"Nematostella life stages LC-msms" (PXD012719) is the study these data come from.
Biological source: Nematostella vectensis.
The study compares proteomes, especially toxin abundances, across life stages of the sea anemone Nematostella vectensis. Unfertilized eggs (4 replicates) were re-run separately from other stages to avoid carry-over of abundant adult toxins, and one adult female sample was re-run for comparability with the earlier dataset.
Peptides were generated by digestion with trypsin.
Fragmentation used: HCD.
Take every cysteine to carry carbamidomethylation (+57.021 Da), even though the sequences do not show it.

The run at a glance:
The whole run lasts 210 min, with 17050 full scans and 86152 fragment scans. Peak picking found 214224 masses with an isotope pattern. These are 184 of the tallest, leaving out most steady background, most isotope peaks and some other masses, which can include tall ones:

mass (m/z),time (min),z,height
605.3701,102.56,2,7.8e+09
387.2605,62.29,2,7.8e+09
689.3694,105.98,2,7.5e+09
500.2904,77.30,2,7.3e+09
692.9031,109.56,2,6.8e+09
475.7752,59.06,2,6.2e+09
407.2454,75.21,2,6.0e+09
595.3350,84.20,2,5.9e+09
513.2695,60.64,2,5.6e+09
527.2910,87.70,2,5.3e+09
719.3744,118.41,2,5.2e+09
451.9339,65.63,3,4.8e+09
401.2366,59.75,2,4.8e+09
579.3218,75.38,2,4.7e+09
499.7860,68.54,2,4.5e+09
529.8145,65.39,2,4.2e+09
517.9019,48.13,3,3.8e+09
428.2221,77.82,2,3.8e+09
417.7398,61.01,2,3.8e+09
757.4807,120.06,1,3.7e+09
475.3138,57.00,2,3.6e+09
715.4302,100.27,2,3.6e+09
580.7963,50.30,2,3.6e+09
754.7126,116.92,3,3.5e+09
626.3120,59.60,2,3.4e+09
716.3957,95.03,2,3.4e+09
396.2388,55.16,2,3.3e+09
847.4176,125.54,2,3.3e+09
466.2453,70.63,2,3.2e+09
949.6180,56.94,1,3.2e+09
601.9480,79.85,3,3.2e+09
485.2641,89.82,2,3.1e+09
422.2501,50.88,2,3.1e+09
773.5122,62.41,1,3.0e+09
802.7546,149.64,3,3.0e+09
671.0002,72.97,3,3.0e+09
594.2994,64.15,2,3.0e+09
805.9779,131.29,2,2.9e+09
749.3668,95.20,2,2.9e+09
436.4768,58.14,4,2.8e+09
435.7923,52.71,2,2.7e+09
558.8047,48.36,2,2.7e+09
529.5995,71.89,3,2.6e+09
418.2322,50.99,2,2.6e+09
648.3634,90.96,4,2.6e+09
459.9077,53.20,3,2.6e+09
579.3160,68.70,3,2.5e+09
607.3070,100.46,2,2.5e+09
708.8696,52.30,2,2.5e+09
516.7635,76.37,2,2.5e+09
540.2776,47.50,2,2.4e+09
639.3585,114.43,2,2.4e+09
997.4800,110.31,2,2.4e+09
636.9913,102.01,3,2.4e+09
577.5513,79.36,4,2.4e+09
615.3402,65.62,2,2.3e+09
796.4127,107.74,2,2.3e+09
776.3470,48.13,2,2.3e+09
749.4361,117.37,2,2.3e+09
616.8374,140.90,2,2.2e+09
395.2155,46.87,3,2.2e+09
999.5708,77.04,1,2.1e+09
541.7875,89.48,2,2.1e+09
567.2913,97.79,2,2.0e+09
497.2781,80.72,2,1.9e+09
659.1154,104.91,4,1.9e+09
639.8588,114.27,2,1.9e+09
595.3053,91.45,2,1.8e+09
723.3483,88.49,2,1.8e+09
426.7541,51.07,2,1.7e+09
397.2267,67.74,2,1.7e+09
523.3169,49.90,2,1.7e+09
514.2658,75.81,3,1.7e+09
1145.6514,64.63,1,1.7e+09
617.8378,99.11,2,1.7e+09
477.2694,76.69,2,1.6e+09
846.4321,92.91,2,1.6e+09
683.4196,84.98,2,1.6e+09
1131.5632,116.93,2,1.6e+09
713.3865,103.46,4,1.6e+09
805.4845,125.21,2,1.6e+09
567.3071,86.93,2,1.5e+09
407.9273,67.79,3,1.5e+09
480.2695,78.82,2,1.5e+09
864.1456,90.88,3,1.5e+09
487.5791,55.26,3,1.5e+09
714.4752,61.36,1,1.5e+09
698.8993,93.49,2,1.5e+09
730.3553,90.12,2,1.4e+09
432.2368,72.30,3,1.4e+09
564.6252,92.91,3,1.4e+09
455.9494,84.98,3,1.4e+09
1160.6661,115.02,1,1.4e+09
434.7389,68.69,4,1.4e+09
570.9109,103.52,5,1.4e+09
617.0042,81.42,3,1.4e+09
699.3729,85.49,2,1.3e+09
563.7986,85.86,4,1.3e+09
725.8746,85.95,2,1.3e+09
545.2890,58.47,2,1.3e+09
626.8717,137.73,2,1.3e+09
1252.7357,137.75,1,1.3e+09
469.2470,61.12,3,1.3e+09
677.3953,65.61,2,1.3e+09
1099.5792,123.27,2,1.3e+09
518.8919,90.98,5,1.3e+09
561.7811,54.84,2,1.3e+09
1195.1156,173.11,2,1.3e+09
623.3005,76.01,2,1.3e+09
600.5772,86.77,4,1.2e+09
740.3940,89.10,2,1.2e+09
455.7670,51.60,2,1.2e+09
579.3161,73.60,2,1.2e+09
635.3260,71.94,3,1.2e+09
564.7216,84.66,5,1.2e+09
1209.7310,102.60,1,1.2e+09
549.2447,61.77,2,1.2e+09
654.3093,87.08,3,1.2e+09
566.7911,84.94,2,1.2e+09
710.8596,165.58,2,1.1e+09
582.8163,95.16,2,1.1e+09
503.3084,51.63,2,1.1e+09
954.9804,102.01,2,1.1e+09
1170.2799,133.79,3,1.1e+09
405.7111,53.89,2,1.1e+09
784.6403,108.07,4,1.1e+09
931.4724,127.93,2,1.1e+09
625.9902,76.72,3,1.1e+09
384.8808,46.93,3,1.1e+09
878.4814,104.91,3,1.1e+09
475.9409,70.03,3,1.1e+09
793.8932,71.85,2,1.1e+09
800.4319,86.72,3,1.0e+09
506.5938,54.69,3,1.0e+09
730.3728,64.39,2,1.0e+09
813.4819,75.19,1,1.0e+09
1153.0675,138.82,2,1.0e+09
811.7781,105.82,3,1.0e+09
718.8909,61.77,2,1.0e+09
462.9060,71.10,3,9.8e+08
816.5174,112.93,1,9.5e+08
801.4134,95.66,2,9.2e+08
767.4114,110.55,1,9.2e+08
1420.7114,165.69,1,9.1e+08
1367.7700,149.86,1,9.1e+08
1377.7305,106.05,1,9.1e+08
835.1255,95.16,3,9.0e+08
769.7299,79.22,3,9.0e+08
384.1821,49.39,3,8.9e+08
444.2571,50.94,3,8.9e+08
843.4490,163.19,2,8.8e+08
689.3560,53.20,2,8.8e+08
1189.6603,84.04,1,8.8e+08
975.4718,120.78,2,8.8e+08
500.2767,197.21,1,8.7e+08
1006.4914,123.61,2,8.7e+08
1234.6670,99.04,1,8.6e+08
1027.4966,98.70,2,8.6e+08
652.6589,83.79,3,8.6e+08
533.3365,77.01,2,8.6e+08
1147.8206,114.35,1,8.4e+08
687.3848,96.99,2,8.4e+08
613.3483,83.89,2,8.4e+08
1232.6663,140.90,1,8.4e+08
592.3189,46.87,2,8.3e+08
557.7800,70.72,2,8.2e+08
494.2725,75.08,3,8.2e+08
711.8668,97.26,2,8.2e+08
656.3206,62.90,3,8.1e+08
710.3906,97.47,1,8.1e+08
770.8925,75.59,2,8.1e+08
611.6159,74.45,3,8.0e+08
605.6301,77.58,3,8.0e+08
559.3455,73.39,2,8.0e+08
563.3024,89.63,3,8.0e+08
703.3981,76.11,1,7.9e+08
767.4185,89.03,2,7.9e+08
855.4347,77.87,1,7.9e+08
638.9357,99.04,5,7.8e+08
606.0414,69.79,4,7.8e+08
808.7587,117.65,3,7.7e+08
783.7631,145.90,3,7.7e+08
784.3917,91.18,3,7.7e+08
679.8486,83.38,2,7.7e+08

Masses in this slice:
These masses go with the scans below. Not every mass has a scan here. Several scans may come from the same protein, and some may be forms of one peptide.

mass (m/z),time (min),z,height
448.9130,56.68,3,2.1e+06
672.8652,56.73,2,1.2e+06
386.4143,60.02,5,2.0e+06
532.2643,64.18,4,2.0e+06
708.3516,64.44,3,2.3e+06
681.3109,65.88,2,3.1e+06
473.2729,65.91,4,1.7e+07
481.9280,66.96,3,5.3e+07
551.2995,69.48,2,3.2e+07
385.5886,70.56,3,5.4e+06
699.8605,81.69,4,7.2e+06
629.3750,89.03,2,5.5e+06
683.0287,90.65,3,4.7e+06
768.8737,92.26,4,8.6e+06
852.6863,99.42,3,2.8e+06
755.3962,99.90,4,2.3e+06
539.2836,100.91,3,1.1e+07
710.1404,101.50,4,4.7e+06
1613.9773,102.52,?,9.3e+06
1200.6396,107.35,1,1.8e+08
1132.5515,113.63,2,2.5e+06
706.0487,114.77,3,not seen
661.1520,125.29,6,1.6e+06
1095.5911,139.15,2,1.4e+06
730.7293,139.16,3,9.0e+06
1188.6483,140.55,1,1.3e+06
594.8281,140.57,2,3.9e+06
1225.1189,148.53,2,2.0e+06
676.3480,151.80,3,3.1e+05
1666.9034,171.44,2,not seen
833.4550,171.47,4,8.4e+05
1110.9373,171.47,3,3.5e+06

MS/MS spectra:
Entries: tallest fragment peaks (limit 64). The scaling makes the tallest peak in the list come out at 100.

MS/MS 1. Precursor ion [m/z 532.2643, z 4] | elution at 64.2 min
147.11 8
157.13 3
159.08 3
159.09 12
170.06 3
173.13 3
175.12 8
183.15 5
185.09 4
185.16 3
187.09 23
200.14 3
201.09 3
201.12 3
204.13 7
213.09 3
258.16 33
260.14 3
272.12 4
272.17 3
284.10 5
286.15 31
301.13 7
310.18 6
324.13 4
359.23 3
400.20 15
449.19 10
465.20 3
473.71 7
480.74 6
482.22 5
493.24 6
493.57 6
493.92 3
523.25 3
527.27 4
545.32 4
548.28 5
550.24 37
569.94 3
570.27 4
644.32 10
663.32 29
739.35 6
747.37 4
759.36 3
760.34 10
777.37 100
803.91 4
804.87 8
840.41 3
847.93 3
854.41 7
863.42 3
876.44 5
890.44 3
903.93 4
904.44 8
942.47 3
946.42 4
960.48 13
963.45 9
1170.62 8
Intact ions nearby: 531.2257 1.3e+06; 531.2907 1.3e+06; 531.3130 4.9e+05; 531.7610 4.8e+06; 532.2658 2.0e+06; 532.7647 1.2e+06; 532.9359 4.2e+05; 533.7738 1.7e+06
Top candidate: AAETGSLEGHPLPSIDHTYK with an M+3 precursor
Conf.: good
From: Aldehyde dehydrogenase domain-containing protein (NEMVEDRAFT_v1g235302, A7SDD6)
Marked peaks:
  960.48 y8
  147.11 y1
  1170.62 y10
  310.18 y2
  480.74 y8^2
  548.28 y4
  747.37 y13^2
  803.91 y14^2
  272.12 b3
  863.42 y7
  759.36 b8
  942.47 y8-H2O

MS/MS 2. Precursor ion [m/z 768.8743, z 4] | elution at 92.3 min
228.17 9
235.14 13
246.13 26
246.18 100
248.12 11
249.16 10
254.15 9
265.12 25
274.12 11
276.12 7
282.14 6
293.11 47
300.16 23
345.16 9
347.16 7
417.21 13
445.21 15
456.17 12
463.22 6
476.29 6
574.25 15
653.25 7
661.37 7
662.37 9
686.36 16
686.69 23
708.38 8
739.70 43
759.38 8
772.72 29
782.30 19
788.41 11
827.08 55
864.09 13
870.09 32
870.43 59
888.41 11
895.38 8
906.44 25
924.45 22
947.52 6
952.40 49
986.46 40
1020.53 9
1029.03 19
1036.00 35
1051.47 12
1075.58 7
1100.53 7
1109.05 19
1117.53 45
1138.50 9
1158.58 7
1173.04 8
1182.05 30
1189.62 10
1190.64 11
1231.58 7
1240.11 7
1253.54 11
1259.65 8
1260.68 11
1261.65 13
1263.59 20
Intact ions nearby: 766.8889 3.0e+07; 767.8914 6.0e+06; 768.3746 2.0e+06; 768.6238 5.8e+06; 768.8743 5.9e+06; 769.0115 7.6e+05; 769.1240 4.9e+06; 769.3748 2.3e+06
Top candidate: EGLYEYVCPTWQERPRPQIGSYDVK with an M+2 precursor
Conf.: good
From: Aldehyde dehydrogenase domain-containing protein (NEMVEDRAFT_v1g235302, A7SDD6)
Marked peaks:
  246.18 y2
  870.43 y21^3+i
  827.08 y20^3
  739.70 y18^3
  870.09 y21^3
  772.72 y19^3
  300.16 b3
  686.69 y17^3+i
  924.45 y22^3
  1109.05 y18^2
  1029.03 y17^2
  686.36 y17^3
  574.25 b5-H2O
  445.21 b4-H2O
  456.17 internal YEY
  1020.53 y17-NH3^2
  228.17 y2-H2O
  708.38 y12^2
  1158.58 y19^2
  1100.53 y18-NH3^2
  1240.11 y20^2
  463.22 b4
  282.14 b3-H2O

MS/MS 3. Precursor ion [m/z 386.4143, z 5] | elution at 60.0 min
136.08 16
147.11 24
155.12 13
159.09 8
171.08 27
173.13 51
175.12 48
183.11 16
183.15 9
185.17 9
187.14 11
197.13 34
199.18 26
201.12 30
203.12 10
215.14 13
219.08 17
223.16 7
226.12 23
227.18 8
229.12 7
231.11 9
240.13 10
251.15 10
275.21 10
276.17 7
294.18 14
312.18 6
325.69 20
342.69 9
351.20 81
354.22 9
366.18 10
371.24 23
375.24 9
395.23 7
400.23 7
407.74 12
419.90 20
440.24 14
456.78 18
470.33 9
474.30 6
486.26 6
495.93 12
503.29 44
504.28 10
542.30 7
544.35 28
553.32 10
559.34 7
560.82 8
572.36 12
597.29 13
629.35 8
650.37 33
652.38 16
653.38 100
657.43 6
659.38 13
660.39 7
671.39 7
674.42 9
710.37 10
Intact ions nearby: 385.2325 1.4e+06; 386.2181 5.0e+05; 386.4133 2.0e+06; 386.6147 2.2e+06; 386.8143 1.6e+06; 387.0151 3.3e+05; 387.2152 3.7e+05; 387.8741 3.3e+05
Top candidate: TVELDIHLNDKPIQHR
Conf.: firm
From: Gelsolin-like domain-containing protein (NEMVEDRAFT_v1g158484, A7RGV0)
Marked peaks:
  173.13 a2
  175.12 y1
  650.37 y5
  201.12 b2
  325.69 y5^2
  419.90 y10^3
  183.11 b2-H2O
  440.24 y3
  495.93 y12^3
  366.18 internal DIH
  553.32 y4
  560.82 y9^2
  629.35 y10^2
  312.18 y2

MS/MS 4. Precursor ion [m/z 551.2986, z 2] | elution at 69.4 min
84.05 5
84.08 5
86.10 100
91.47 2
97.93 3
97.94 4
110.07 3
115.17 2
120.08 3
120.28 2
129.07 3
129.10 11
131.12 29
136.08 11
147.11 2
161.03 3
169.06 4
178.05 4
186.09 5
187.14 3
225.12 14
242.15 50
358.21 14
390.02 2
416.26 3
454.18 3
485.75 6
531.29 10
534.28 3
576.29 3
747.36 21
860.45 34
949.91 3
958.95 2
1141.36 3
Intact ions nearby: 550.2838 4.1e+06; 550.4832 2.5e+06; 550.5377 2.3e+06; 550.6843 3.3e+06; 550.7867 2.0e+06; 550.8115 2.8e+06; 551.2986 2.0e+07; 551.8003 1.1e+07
Top candidate: LQITDDLQR
Conf.: good
From: PPM-type phosphatase domain-containing protein (NEMVEDRAFT_v1g213347, A7SJS2)
Marked peaks:
  86.10 immonium L/I
  242.15 b2
  860.45 y7
  747.36 y6
  225.12 b2-NH3
  531.29 y4
  485.75 y8-H2O^2
  84.05 immonium Q-NH3
  416.26 y3

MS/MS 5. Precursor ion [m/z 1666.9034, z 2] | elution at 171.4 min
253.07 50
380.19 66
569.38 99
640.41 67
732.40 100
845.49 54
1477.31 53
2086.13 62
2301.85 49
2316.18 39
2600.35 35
Top candidate: IHEPVGVIGIACPDECSLLAFVSLLAPAIIR with an M+2 precursor
Conf.: tentative
From: Aldehyde dehydrogenase domain-containing protein (NEMVEDRAFT_v1g235302, A7SDD6), if the peptide is right
Marked peaks:
  732.40 b7
  569.38 y5
  640.41 y6
  380.19 b3
  845.49 b8
  2316.18 y21

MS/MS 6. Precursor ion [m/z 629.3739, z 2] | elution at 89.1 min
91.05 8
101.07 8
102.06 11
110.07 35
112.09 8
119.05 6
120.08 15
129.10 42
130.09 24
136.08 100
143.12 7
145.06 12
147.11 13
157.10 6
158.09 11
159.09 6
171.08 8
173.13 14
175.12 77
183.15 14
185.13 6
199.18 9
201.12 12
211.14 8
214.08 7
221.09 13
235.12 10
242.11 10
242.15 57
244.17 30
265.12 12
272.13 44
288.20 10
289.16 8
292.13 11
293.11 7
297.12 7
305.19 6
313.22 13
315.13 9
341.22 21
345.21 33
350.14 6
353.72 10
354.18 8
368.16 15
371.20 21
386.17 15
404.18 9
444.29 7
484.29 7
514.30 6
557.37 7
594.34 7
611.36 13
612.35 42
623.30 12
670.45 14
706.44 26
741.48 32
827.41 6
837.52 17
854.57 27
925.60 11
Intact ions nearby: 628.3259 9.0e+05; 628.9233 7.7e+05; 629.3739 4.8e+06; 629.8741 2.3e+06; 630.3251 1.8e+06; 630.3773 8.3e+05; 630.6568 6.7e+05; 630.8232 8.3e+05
Top candidate: SGSTAIALLVTPK
Conf.: firm
From: PPM-type phosphatase domain-containing protein (NEMVEDRAFT_v1g213347, A7SJS2)
Marked peaks:
  129.10 y1-H2O
  345.21 y3
  741.48 y7
  244.17 y2
  854.57 y8
  130.09 y1-NH3
  386.17 b5-H2O
  670.45 y6
  147.11 y1
  145.06 b2
  925.60 y9
  315.13 b4-H2O
  404.18 b5
  557.37 y5
  214.08 b3-H2O
  444.29 y4

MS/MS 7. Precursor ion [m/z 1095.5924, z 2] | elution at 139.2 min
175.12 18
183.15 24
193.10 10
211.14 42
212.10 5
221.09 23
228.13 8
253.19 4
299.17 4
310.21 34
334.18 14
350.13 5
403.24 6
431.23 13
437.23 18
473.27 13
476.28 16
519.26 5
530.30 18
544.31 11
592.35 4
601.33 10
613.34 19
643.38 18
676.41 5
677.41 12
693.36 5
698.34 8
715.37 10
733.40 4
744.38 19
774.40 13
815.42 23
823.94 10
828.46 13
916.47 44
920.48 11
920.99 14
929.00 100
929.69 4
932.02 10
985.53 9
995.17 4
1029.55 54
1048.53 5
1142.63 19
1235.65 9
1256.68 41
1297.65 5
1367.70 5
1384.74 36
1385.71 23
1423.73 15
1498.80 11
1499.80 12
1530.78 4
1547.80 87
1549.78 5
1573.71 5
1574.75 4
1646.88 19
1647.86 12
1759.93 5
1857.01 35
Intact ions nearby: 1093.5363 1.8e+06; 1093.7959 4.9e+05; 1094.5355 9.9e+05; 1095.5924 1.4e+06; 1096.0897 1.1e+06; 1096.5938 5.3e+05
Top candidate: GYIPLVYQNIITAMHSLTR
Conf.: firm
From: Guanine nucleotide-binding protein subunit alpha (NEMVEDRAFT_v1g242737, A7S470)
Marked peaks:
  929.00 y16^2
  1547.80 y13
  1029.55 y9
  916.47 y8
  211.14 internal IP
  1256.68 y11
  1384.74 y12
  1857.01 y16
  310.21 internal PLV
  183.15 internal IP-CO
  815.42 y7
  221.09 b2
  1646.88 y14
  613.34 y5
  1142.63 y10
  744.38 y6
  175.12 y1
  643.38 b6
  476.28 y4
  920.99 y16-NH3^2+i
  334.18 b3
  774.40 y13^2
  431.23 b4
  473.27 internal PLVY
  544.31 b5
  920.48 y16-NH3^2
  193.10 a2
  601.33 internal PLVYQ
  715.37 internal PLVYQN
  823.94 y14^2
  985.53 y17^2
  228.13 internal NI
  403.24 a4
  519.26 internal YQNI
  1367.70 y12-NH3
  1759.93 y15
  1048.53 b9
  1530.78 y13-NH3

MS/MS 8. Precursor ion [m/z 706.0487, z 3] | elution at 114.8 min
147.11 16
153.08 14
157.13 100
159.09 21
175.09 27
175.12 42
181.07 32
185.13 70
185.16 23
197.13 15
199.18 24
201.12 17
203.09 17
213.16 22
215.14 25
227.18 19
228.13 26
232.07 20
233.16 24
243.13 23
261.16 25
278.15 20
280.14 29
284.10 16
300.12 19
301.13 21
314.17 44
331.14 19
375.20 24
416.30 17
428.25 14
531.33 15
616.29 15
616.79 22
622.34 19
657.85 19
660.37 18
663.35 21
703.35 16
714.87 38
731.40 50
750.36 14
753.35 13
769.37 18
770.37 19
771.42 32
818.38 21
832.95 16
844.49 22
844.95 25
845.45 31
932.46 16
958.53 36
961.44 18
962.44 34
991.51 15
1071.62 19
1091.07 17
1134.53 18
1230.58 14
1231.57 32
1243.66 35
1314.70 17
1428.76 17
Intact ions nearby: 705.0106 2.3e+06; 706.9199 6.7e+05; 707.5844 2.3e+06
Top candidate: AIELFLNAGDLNIAEDKIR with an M+1 precursor
Conf.: good
From: Gamma-soluble NSF attachment protein (NEMVEDRAFT_v1g245363, A7SHU4)
Marked peaks:
  157.13 a2
  185.13 b2
  731.40 y6
  314.17 b3
  175.12 y1
  714.87 y13^2
  958.53 y8
  1243.66 y11
  771.42 y14^2
  845.45 y15^2+i
  228.13 internal LN
  215.14 internal IE-CO
  844.95 y15^2
  261.16 internal LF
  233.16 internal LF-CO
  375.20 internal FLN
  243.13 internal IE
  844.49 y7
  1071.62 y9
  622.34 y11^2
  657.85 y12^2
  660.37 y5
  416.30 y3
  1428.76 y13
  1314.70 y12
  531.33 y4

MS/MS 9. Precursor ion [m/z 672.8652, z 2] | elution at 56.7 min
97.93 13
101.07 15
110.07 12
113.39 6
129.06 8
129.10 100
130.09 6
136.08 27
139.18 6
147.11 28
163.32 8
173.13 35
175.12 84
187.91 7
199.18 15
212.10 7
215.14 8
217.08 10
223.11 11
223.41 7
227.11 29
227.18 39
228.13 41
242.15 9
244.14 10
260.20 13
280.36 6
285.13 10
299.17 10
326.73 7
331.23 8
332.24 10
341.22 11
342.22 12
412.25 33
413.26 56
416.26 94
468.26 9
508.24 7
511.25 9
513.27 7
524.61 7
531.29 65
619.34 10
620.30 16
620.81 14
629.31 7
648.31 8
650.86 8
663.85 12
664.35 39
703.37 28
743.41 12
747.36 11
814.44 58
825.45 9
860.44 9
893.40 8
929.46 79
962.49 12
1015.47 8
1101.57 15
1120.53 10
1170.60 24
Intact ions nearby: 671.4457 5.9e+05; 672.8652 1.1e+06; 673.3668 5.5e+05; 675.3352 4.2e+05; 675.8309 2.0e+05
Against scan 4, the neutral mass is about 243.13 Da heavier. The peaks in common include that scan's y3, y4, y6 and y7.
Top candidate: SRLQITDDLQR
Conf.: firm
From: PPM-type phosphatase domain-containing protein (NEMVEDRAFT_v1g213347, A7SJS2)
Marked peaks:
  416.26 y3
  175.12 y1
  929.46 b8
  531.29 y4
  814.44 b7
  664.35 precursor-NH3^2
  227.11 b2-NH3
  1170.60 b10
  1101.57 y9
  101.07 immonium Q
  663.85 precursor-H2O^2
  747.36 y6
  217.08 internal TD
  244.14 b2
  468.26 b4-NH3
  860.44 y7
  242.15 internal LQ
  215.14 internal IT
  513.27 b9-NH3^2

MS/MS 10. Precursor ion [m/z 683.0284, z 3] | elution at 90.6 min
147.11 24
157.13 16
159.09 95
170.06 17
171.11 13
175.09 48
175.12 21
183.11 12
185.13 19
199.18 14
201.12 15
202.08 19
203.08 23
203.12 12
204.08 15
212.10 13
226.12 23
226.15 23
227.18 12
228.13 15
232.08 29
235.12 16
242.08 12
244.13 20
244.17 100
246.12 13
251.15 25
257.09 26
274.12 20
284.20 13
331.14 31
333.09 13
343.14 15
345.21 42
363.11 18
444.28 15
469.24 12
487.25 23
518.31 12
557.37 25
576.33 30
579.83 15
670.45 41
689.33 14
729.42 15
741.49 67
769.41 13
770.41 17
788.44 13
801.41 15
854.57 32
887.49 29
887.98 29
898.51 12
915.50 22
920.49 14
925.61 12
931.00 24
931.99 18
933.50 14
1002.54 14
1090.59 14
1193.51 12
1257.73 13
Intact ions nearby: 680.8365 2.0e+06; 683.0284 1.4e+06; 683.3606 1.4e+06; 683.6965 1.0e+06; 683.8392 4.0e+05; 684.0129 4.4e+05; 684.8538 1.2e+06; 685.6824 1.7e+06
Relative to scan 6, the neutral mass is about 789.33 Da heavier. The peaks in common include that scan's y2, y3, y4, y5, y6, y7, y8 and y9. Shifted by that mass: that scan's b5 to 1193.51 (b12 here).
Top candidate: WSSGEDKSGSTAIALLVTPK
Conf.: firm
From: PPM-type phosphatase domain-containing protein (NEMVEDRAFT_v1g213347, A7SJS2)
Marked peaks:
  244.17 y2
  159.09 immonium W
  741.49 y7
  345.21 y3
  670.45 y6
  854.57 y8
  887.49 y18^2
  557.37 y5
  931.00 y19^2
  147.11 y1
  226.15 y2-H2O
  244.13 internal DK
  274.12 b2
  185.13 internal AI
  157.13 internal AI-CO
  201.12 internal VT
  444.28 y4
  343.14 b3-H2O
  199.18 internal LL-CO
  246.12 a2
  1257.73 y13
  925.61 y9
  227.18 internal LL
  183.11 internal VT-H2O
  1193.51 b12

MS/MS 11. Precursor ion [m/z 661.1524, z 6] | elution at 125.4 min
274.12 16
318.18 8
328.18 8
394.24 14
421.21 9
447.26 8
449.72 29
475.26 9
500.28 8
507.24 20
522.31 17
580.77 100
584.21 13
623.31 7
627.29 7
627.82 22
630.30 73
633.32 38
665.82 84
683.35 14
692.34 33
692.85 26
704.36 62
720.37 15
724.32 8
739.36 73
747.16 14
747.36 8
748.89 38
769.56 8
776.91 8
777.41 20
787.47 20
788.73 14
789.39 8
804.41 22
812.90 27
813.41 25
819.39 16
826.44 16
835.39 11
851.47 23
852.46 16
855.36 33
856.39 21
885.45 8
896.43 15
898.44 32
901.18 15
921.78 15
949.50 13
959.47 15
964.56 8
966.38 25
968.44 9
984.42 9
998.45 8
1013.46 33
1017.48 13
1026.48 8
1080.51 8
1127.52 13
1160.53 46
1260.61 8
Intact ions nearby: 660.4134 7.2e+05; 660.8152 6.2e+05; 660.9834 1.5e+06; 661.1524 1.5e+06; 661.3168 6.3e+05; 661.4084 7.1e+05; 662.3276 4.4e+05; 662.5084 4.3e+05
Top candidate: VEMEDAHTAVIGLSDHLKDWSFFAVFDGHAGENVSK with an M+3 precursor
Conf.: good
From: PPM-type phosphatase domain-containing protein (NEMVEDRAFT_v1g213347, A7SJS2)
Marked peaks:
  580.77 y11^2
  665.82 y13^2
  630.30 y12^2
  739.36 y14^2
  704.36 y7
  1160.53 y11
  633.32 y6
  1013.46 y10
  898.44 y9
  449.72 y9^2
  812.90 y15^2
  966.38 b9-H2O
  856.39 y16^2
  507.24 y10^2
  274.12 internal WS
  959.47 y26^3
  921.78 y25^3
  421.21 y8^2
  984.42 b9
  998.45 y18-NH3^2
  447.26 y4
  318.18 internal FAV
  627.29 b12^2

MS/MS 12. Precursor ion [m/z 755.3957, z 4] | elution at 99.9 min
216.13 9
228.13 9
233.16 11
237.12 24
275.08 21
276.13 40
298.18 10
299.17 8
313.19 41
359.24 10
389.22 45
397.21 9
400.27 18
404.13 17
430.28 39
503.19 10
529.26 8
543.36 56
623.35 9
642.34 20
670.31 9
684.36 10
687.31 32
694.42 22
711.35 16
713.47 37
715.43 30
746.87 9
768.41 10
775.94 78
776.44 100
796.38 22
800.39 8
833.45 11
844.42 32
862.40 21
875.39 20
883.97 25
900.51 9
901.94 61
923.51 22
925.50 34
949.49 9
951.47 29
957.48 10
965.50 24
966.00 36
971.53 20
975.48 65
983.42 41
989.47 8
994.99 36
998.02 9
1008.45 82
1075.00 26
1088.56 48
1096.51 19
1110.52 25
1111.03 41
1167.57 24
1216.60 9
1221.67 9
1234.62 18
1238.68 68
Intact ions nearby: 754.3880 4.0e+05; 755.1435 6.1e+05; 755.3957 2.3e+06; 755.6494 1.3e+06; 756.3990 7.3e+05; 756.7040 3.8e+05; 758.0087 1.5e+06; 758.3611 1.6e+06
Top candidate: MTTLKGDDIIYTDPSKPANDQGLLAALR with an M+1 precursor
Conf.: good
From: inositol-phosphate phosphatase (NEMVEDRAFT_v1g171986, A7SLX4)
Marked peaks:
  776.44 y15^2+i
  775.94 y15^2
  1238.68 y12
  975.48 b9
  543.36 y5
  1088.56 b10
  313.19 internal PSK
  430.28 y4
  713.47 y7
  966.00 y18^2+i
  883.97 y17^2
  965.50 y18^2
  862.40 b8
  833.45 y16^2
  359.24 y3
  299.17 internal QGL

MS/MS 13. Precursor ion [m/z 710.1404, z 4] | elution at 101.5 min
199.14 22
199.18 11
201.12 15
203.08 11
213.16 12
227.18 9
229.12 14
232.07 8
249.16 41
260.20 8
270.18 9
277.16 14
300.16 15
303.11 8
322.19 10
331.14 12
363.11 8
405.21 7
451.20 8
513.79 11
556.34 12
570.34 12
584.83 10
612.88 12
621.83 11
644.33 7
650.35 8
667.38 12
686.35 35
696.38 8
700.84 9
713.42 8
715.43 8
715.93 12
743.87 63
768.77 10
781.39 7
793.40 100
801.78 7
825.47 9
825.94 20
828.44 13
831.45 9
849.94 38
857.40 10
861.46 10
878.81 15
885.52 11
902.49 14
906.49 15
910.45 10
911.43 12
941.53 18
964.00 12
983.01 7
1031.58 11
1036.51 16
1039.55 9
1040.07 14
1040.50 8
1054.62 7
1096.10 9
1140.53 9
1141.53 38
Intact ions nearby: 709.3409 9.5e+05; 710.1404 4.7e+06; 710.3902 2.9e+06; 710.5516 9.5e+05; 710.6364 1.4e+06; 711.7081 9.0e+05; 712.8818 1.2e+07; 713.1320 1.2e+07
Top candidate: VVIKKEDVDLIVDEMEIQRPLAER
Conf.: good
From: Nascent polypeptide-associated complex subunit alpha-like UBA domain-containing protein (NEMVEDRAFT_v1g89885, A7RQK2)
Marked peaks:
  793.40 y13^2
  743.87 y12^2
  849.94 y14^2
  686.35 y11^2
  199.14 b2
  906.49 y15^2
  964.00 y16^2
  570.34 b10^2
  621.83 y10^2
  513.79 b9^2

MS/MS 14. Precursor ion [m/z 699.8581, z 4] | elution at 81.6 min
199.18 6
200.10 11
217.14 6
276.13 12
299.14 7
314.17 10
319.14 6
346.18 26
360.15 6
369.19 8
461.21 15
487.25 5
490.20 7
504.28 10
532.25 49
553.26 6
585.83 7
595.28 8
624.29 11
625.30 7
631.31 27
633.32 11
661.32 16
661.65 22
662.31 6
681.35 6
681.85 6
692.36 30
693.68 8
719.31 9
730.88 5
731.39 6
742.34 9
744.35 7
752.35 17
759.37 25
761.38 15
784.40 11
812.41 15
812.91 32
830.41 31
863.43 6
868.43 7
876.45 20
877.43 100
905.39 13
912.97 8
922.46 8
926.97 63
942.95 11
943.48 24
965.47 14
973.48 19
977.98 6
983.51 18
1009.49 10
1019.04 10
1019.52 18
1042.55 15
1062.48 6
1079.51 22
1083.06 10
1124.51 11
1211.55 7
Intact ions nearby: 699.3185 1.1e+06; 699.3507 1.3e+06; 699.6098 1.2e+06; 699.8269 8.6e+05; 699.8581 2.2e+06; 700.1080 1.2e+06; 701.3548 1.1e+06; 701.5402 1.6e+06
Top candidate: RPDGNYSRPILNPSGEVIAQVADGNR with an M+1 precursor
Conf.: good
From: Aldehyde dehydrogenase domain-containing protein (NEMVEDRAFT_v1g235302, A7SDD6)
Marked peaks:
  877.43 b16^2
  926.97 b17^2
  532.25 y5
  812.91 b15^2
  830.41 y8
  692.36 b12^2
  631.31 y6
  346.18 y3
  759.37 y7
  983.51 b18^2
  1042.55 y10
  461.21 y4
  200.10 internal AQ
  784.40 b14^2
  1019.04 b19^2
  1083.06 b20^2
  742.34 y7-NH3
  369.19 b3
  868.43 b16-H2O^2

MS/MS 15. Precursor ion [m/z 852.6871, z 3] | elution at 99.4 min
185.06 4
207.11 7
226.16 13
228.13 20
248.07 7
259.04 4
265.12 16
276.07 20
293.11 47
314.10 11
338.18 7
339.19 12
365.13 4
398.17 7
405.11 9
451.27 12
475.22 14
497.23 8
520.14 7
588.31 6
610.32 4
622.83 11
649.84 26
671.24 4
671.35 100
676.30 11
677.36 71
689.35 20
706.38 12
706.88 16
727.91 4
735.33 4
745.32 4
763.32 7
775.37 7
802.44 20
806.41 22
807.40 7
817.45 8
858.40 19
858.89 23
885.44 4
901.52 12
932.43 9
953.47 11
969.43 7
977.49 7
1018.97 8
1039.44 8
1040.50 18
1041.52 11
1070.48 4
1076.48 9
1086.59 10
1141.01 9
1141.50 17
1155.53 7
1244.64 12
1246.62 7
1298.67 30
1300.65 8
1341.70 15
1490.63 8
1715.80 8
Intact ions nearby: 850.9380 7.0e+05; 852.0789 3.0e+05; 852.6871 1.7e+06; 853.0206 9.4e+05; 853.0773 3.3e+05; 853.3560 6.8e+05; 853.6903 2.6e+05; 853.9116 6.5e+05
Top candidate: DCEDSSFPKGDYDSFEPELYR
Conf.: firm
From: Gelsolin-like domain-containing protein (NEMVEDRAFT_v1g158484, A7RGV0)
Marked peaks:
  677.36 y5
  858.89 y14^2+i
  806.41 y6
  276.07 b2
  858.40 y14^2
  1040.50 y8
  451.27 y3
  339.19 y5^2
  953.47 y7
  676.30 internal PKGDYD
  1141.01 y19^2
  1076.48 y18^2
  405.11 b3
  1490.63 y12
  1018.97 y17^2
  1715.80 y14
  1155.53 y9
  520.14 b4
  248.07 a2
  338.18 y2

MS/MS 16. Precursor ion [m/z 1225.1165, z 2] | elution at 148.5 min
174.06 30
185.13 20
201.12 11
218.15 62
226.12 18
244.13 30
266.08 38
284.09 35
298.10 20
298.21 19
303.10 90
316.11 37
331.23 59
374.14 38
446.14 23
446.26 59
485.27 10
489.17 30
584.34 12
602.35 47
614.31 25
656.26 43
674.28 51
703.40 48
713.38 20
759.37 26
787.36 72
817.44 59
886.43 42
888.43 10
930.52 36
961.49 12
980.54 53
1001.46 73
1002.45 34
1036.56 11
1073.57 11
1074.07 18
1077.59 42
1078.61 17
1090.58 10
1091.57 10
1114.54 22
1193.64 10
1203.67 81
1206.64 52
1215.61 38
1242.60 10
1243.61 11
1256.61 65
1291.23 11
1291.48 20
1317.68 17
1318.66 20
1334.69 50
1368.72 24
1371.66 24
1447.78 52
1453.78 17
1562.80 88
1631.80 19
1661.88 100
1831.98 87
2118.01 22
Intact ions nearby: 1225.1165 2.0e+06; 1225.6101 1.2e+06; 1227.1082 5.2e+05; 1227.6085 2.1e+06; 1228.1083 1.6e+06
Top candidate: MEADK(+43.01)GIVDLQEFLNTGVDIAK
Conf.: fair
Competing matches: (+43.01)-MEADKGIVDLQEFLNTGVDIAK (speculative)
From: Inositol-1-monophosphatase (NEMVEDRAFT_v1g166138, A7S400)
Marked peaks for the leading candidate:
  1661.88 y15
  1562.80 y14
  1831.98 y17
  218.15 y2
  817.44 y8
  446.26 y4
  331.23 y3
  1447.78 y13
  1206.64 y11
  1334.69 y12
  703.40 y7
  602.35 y6
  1077.59 y10
  316.11 internal EAD
  930.52 y9
  1002.45 b9
  185.13 internal IA
  298.10 internal EAD-H2O
  584.34 y6-H2O
  201.12 y2-NH3

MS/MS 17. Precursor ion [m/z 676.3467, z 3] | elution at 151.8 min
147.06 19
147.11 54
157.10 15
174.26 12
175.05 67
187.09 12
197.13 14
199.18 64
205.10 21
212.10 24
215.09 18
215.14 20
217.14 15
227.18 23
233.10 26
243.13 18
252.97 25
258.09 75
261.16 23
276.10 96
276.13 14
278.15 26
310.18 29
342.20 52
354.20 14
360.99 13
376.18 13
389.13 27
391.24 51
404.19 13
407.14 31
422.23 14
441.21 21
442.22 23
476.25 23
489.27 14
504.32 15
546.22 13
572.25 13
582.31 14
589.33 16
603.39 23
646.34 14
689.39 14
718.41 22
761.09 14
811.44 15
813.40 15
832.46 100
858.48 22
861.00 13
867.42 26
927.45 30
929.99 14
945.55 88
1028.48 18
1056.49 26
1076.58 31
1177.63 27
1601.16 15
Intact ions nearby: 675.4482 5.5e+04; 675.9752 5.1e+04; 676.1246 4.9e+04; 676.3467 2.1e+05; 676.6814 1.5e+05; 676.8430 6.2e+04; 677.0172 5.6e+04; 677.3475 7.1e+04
Top candidate: ILDLFQQIENLQMMYK
Conf.: firm
From: Gamma-soluble NSF attachment protein (NEMVEDRAFT_v1g245363, A7SHU4)
Marked peaks:
  199.18 a2
  147.11 y1
  342.20 b3
  927.45 y7
  310.18 y2
  1056.49 y8
  227.18 b2
  858.48 b7
  441.21 y3
  813.40 y6
  489.27 internal LDLF
  404.19 internal FQQ
  572.25 y4

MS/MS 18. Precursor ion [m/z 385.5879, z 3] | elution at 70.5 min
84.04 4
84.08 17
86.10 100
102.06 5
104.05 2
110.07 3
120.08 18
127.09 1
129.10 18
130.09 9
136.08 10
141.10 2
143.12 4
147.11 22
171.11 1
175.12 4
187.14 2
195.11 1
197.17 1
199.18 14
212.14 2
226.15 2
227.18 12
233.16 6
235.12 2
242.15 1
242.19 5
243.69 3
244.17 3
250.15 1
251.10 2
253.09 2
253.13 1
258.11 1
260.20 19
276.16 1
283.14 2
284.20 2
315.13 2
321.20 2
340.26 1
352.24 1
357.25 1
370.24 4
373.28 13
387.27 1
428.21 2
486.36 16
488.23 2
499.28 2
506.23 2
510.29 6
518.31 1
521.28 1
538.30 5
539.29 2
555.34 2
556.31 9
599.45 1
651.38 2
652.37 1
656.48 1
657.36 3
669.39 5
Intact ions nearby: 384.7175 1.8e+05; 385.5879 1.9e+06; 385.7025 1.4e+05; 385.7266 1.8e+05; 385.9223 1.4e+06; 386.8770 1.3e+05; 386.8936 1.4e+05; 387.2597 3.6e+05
Top candidate: KLQEGILLIK
Conf.: firm
From: Gamma-soluble NSF attachment protein (NEMVEDRAFT_v1g245363, A7SHU4)
Marked peaks:
  86.10 immonium L/I
  147.11 y1
  260.20 y2
  129.10 y1-H2O
  84.08 immonium K-NH3
  486.36 y4
  199.18 internal IL-CO
  373.28 y3
  227.18 internal IL
  130.09 y1-NH3
  556.31 b5
  669.39 b6
  242.19 b2
  538.30 b5-H2O
  102.06 immonium E
  84.04 immonium E-H2O
  370.24 b3
  143.12 internal GI-CO
  243.69 y4^2
  315.13 internal QEG
  651.38 b6-H2O
  187.14 y3^2
  284.20 internal GIL
  250.15 b4^2
  242.15 internal LQ
  258.11 internal QE
  340.26 internal ILL
  599.45 y5
  352.24 b3-H2O
  656.48 y6
  171.11 internal GI

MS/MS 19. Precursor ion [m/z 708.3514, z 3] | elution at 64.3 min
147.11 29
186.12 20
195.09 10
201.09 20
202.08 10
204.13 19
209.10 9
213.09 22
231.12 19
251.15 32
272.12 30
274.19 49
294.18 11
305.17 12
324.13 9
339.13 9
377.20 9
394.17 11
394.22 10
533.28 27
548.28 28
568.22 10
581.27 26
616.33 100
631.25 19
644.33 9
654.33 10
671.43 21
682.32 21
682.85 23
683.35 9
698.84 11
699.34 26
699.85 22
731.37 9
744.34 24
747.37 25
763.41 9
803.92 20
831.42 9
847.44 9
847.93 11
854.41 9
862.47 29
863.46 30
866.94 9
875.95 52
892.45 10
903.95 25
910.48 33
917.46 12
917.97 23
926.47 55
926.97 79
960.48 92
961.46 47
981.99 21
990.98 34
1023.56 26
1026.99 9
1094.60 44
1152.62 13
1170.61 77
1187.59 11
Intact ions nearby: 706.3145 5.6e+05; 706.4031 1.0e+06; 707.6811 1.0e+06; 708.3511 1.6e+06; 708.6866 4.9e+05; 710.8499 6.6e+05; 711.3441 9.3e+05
Top candidate: AAETGSLEGHPLPSIDHTYK
Conf.: firm
From: Aldehyde dehydrogenase domain-containing protein (NEMVEDRAFT_v1g235302, A7SDD6)
Marked peaks:
  960.48 y8
  926.97 y17^2+i
  1170.61 y10
  926.47 y17^2
  875.95 y16^2
  990.98 y18^2
  272.12 b3
  147.11 y1
  548.28 y4
  747.37 y13^2
  682.85 y12^2
  917.97 y17-H2O^2+i
  981.99 y18-H2O^2
  803.92 y14^2
  1152.62 y10-H2O
  917.46 y17-H2O^2
  847.44 y15^2
  866.94 y16-H2O^2
  324.13 internal EGH

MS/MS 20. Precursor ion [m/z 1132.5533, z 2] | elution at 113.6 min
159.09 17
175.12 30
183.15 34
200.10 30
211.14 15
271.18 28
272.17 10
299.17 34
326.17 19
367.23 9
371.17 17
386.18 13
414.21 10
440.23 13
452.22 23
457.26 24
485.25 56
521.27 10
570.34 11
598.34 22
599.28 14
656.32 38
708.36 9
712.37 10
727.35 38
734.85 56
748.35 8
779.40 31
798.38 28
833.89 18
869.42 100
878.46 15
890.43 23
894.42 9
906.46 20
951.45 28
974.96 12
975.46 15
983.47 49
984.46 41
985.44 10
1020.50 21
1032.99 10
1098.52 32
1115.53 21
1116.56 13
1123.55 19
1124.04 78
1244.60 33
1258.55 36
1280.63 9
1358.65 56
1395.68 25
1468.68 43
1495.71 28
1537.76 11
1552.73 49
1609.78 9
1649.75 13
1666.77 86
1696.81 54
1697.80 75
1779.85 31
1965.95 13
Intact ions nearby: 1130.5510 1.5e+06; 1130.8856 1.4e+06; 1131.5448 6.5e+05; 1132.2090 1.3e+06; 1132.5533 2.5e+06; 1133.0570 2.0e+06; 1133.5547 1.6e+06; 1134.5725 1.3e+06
Top candidate: AGAVWINGHNLFDAAAGFGGYR
Conf.: firm
From: Aldehyde dehydrogenase domain-containing protein (NEMVEDRAFT_v1g235302, A7SDD6)
Marked peaks:
  869.42 y9
  1666.77 y16
  1124.04 precursor-NH3^2
  1358.65 y13
  485.25 b5
  983.47 y18^2
  1552.73 y15
  984.46 y10
  656.32 y6
  727.35 y7
  299.17 b4
  1244.60 y12
  1779.85 y17
  200.10 b3
  175.12 y1
  798.38 y8
  271.18 a4
  1495.71 y14
  1395.68 b13
  457.26 a5
  452.22 y4
  890.43 y17^2
  598.34 b6
  1020.50 b10
  906.46 b9
  1123.55 precursor-H2O^2
  833.89 y16^2
  159.09 immonium W
  975.46 y18-NH3^2+i
  878.46 a9
  1649.75 y16-NH3
  1116.56 b11-NH3
  1965.95 y18
  974.96 y18-NH3^2
  570.34 a6
  1537.76 b15
  712.37 b7
  1032.99 y19^2
  748.35 y14^2

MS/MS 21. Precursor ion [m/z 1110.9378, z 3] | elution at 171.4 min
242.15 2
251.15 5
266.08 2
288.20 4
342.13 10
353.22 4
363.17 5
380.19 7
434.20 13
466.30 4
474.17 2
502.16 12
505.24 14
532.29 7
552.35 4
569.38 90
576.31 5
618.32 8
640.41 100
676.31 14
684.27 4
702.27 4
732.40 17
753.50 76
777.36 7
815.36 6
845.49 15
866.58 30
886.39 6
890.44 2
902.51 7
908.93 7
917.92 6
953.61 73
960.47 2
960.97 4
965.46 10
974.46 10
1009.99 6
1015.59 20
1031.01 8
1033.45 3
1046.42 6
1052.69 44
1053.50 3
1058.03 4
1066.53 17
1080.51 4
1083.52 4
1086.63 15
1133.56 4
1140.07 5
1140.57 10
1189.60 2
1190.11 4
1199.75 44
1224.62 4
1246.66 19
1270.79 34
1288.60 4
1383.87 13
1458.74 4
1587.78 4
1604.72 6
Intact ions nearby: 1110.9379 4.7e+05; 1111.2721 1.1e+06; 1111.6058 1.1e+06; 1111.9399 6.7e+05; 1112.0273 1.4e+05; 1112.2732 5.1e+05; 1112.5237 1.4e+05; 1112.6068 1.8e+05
Top candidate: IHEPVGVIGIACPDECSLLAFVSLLAPAIIR
Conf.: firm
From: Aldehyde dehydrogenase domain-containing protein (NEMVEDRAFT_v1g235302, A7SDD6)
Marked peaks:
  640.41 y6
  569.38 y5
  753.50 y7
  953.61 y9
  1199.75 y11
  1052.69 y10
  1270.79 y12
  866.58 y8
  1015.59 b10
  1246.66 b12
  1066.53 b20^2
  732.40 b7
  1086.63 b11
  845.49 b8
  1383.87 y13
  502.16 internal CPDE
  342.13 internal PDE
  965.46 b18-H2O^2
  1140.57 b21^2+i
  974.46 b18^2
  1031.01 b19^2
  902.51 b9
  380.19 b3
  908.93 b17-H2O^2
  917.92 b17^2
  1140.07 b21^2
  576.31 b5
  251.15 b2
  552.35 y5-NH3
  288.20 y2
  466.30 internal PVGVI
  702.27 internal PDECSL
  1587.78 b15
  1458.74 b14
  353.22 internal PVGV
  242.15 internal GIA
  1189.60 b22^2

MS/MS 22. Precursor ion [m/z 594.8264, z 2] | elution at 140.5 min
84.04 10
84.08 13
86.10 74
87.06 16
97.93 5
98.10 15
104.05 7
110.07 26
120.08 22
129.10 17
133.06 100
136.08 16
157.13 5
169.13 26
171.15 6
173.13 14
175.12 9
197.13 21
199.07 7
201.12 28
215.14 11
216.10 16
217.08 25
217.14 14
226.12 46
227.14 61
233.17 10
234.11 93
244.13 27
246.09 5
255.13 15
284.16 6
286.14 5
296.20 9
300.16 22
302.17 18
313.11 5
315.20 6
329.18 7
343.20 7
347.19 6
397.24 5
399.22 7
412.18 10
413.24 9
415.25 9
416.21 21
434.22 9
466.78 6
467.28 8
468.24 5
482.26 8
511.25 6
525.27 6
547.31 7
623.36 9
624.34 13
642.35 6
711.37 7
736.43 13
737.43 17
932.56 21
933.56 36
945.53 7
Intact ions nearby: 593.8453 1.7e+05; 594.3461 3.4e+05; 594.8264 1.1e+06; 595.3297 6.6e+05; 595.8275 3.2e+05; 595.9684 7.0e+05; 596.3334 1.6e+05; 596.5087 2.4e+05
Top candidate: GSVVDALISLTN
Conf.: firm
From: Nascent polypeptide-associated complex subunit alpha-like UBA domain-containing protein (NEMVEDRAFT_v1g89885, A7RQK2)
Marked peaks:
  133.06 y1
  234.11 y2
  86.10 immonium L/I
  226.12 b3-H2O
  201.12 internal IS
  244.13 b3
  217.08 y2-NH3
  300.16 internal DAL
  197.13 internal LT-H2O
  416.21 y4-H2O
  302.17 internal SLT
  87.06 immonium N
  216.10 y2-H2O
  173.13 internal IS-CO
  624.34 b7-H2O
  215.14 internal LT
  413.24 internal DALI
  434.22 y4
  415.25 internal ISLT
  399.22 internal VDAL
  945.53 y9
  547.31 y5
  329.18 y3-H2O
  343.20 b4
  642.35 b7
  511.25 b6-H2O
  315.20 a4
  347.19 y3
  284.16 internal SLT-H2O
  286.14 internal VDA

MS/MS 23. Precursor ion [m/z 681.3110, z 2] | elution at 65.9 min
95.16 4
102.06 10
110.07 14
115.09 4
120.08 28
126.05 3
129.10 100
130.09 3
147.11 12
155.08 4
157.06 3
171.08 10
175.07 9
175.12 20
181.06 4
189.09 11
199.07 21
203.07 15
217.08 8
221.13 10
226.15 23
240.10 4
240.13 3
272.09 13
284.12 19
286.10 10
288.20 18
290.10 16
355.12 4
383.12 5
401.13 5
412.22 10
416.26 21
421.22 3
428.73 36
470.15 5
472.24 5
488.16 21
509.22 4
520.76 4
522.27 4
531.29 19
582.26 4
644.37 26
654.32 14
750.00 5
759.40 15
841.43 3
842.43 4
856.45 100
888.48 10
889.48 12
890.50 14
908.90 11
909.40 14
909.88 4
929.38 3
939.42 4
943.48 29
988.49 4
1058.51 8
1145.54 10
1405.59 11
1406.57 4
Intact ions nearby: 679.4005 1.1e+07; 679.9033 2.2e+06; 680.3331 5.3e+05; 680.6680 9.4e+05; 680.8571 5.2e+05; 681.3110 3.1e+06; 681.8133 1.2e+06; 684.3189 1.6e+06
Top candidate: ESSDSPDLDQLR
Conf.: firm
From: PPM-type phosphatase domain-containing protein (NEMVEDRAFT_v1g213347, A7SJS2)
Marked peaks:
  856.45 y7
  428.73 y7^2
  943.48 y8
  644.37 y5
  416.26 y3
  488.16 b5-H2O
  199.07 b2-H2O
  175.12 y1
  531.29 y4
  288.20 y2
  290.10 internal SSD
  759.40 y6
  203.07 internal SD
  272.09 internal SSD-H2O
  189.09 a2
  102.06 a1
  286.10 b3-H2O
  1145.54 y10
  175.07 internal SS
  1058.51 y9
  217.08 b2
  472.24 y8^2
  401.13 b4-H2O
  520.76 y9-H2O^2
  157.06 internal SS-H2O

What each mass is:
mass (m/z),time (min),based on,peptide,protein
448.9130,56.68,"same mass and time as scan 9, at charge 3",SRLQITDDLQR,PPM-type phosphatase domain-containing protein (A7SJS2)
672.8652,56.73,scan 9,SRLQITDDLQR,PPM-type phosphatase domain-containing protein (A7SJS2)
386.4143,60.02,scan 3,TVELDIHLNDKPIQHR,Gelsolin-like domain-containing protein (A7RGV0)
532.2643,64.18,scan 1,AAETGSLEGHPLPSIDHTYK with an M+3 precursor,Aldehyde dehydrogenase domain-containing protein (A7SDD6)
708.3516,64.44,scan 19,AAETGSLEGHPLPSIDHTYK,Aldehyde dehydrogenase domain-containing protein (A7SDD6)
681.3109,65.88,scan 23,ESSDSPDLDQLR,PPM-type phosphatase domain-containing protein (A7SJS2)
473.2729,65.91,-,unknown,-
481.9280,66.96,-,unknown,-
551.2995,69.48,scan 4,LQITDDLQR,PPM-type phosphatase domain-containing protein (A7SJS2)
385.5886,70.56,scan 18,KLQEGILLIK,Gamma-soluble NSF attachment protein (A7SHU4)
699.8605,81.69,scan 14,RPDGNYSRPILNPSGEVIAQVADGNR with an M+1 precursor,Aldehyde dehydrogenase domain-containing protein (A7SDD6)
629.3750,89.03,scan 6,SGSTAIALLVTPK,PPM-type phosphatase domain-containing protein (A7SJS2)
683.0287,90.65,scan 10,WSSGEDKSGSTAIALLVTPK,PPM-type phosphatase domain-containing protein (A7SJS2)
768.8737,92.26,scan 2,EGLYEYVCPTWQERPRPQIGSYDVK with an M+2 precursor,Aldehyde dehydrogenase domain-containing protein (A7SDD6)
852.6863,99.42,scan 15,DCEDSSFPKGDYDSFEPELYR,Gelsolin-like domain-containing protein (A7RGV0)
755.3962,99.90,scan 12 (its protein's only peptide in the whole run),MTTLKGDDIIYTDPSKPANDQGLLAALR with an M+1 precursor,inositol-phosphate phosphatase (A7SLX4) (rests on one peptide)
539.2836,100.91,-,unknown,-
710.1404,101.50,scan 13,VVIKKEDVDLIVDEMEIQRPLAER,Nascent polypeptide-associated complex subunit alpha-like UBA domain-containing protein (A7RQK2)
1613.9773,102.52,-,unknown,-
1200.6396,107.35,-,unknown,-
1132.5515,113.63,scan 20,AGAVWINGHNLFDAAAGFGGYR,Aldehyde dehydrogenase domain-containing protein (A7SDD6)
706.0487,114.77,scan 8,AIELFLNAGDLNIAEDKIR with an M+1 precursor,Gamma-soluble NSF attachment protein (A7SHU4)
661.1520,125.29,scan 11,VEMEDAHTAVIGLSDHLKDWSFFAVFDGHAGENVSK with an M+3 precursor,PPM-type phosphatase domain-containing protein (A7SJS2)
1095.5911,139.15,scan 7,GYIPLVYQNIITAMHSLTR,Guanine nucleotide-binding protein subunit alpha (A7S470)
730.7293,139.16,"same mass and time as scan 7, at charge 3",GYIPLVYQNIITAMHSLTR,Guanine nucleotide-binding protein subunit alpha (A7S470)
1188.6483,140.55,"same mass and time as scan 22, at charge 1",GSVVDALISLTN,Nascent polypeptide-associated complex subunit alpha-like UBA domain-containing protein (A7RQK2)
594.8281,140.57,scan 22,GSVVDALISLTN,Nascent polypeptide-associated complex subunit alpha-like UBA domain-containing protein (A7RQK2)
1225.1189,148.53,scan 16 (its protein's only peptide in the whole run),MEADK(+43.01)GIVDLQEFLNTGVDIAK (site uncertain),Inositol-1-monophosphatase (A7S400) (rests on one peptide)
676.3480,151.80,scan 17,ILDLFQQIENLQMMYK,Gamma-soluble NSF attachment protein (A7SHU4)
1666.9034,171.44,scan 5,IHEPVGVIGIACPDECSLLAFVSLLAPAIIR with an M+2 precursor (uncertain),"Aldehyde dehydrogenase domain-containing protein (A7SDD6), if the peptide is right"
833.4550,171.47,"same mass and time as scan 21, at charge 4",IHEPVGVIGIACPDECSLLAFVSLLAPAIIR,Aldehyde dehydrogenase domain-containing protein (A7SDD6)
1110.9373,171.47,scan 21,IHEPVGVIGIACPDECSLLAFVSLLAPAIIR,Aldehyde dehydrogenase domain-containing protein (A7SDD6)

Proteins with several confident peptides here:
- Scans 1, 2, 14, 19, 20 and 21: 5 peptides of Aldehyde dehydrogenase domain-containing protein (NEMVEDRAFT_v1g235302, A7SDD6). These scans cover residues 473-494, 505-529, 549-568, 577-602 and 697-727 of its 847 residues. Scan 5 may belong here too.
- Scans 3 and 15: 2 peptides of Gelsolin-like domain-containing protein (NEMVEDRAFT_v1g158484, A7RGV0). These scans cover residues 113-128 and 262-282 of its 371 residues.
- Scans 4, 6, 9, 10, 11 and 23: 6 peptides of PPM-type phosphatase domain-containing protein (NEMVEDRAFT_v1g213347, A7SJS2). These scans cover residues 34-69, 91-102, 122-141 and 259-269 of its 358 residues.
- Scans 8, 17 and 18: 3 peptides of Gamma-soluble NSF attachment protein (NEMVEDRAFT_v1g245363, A7SHU4). These scans cover residues 7-16, 136-154 and 183-198 of its 336 residues.
- Scans 13 and 22: 2 peptides of Nascent polypeptide-associated complex subunit alpha-like UBA domain-containing protein (NEMVEDRAFT_v1g89885, A7RQK2). These scans cover residues 66-89 and 96-107 of its 107 residues.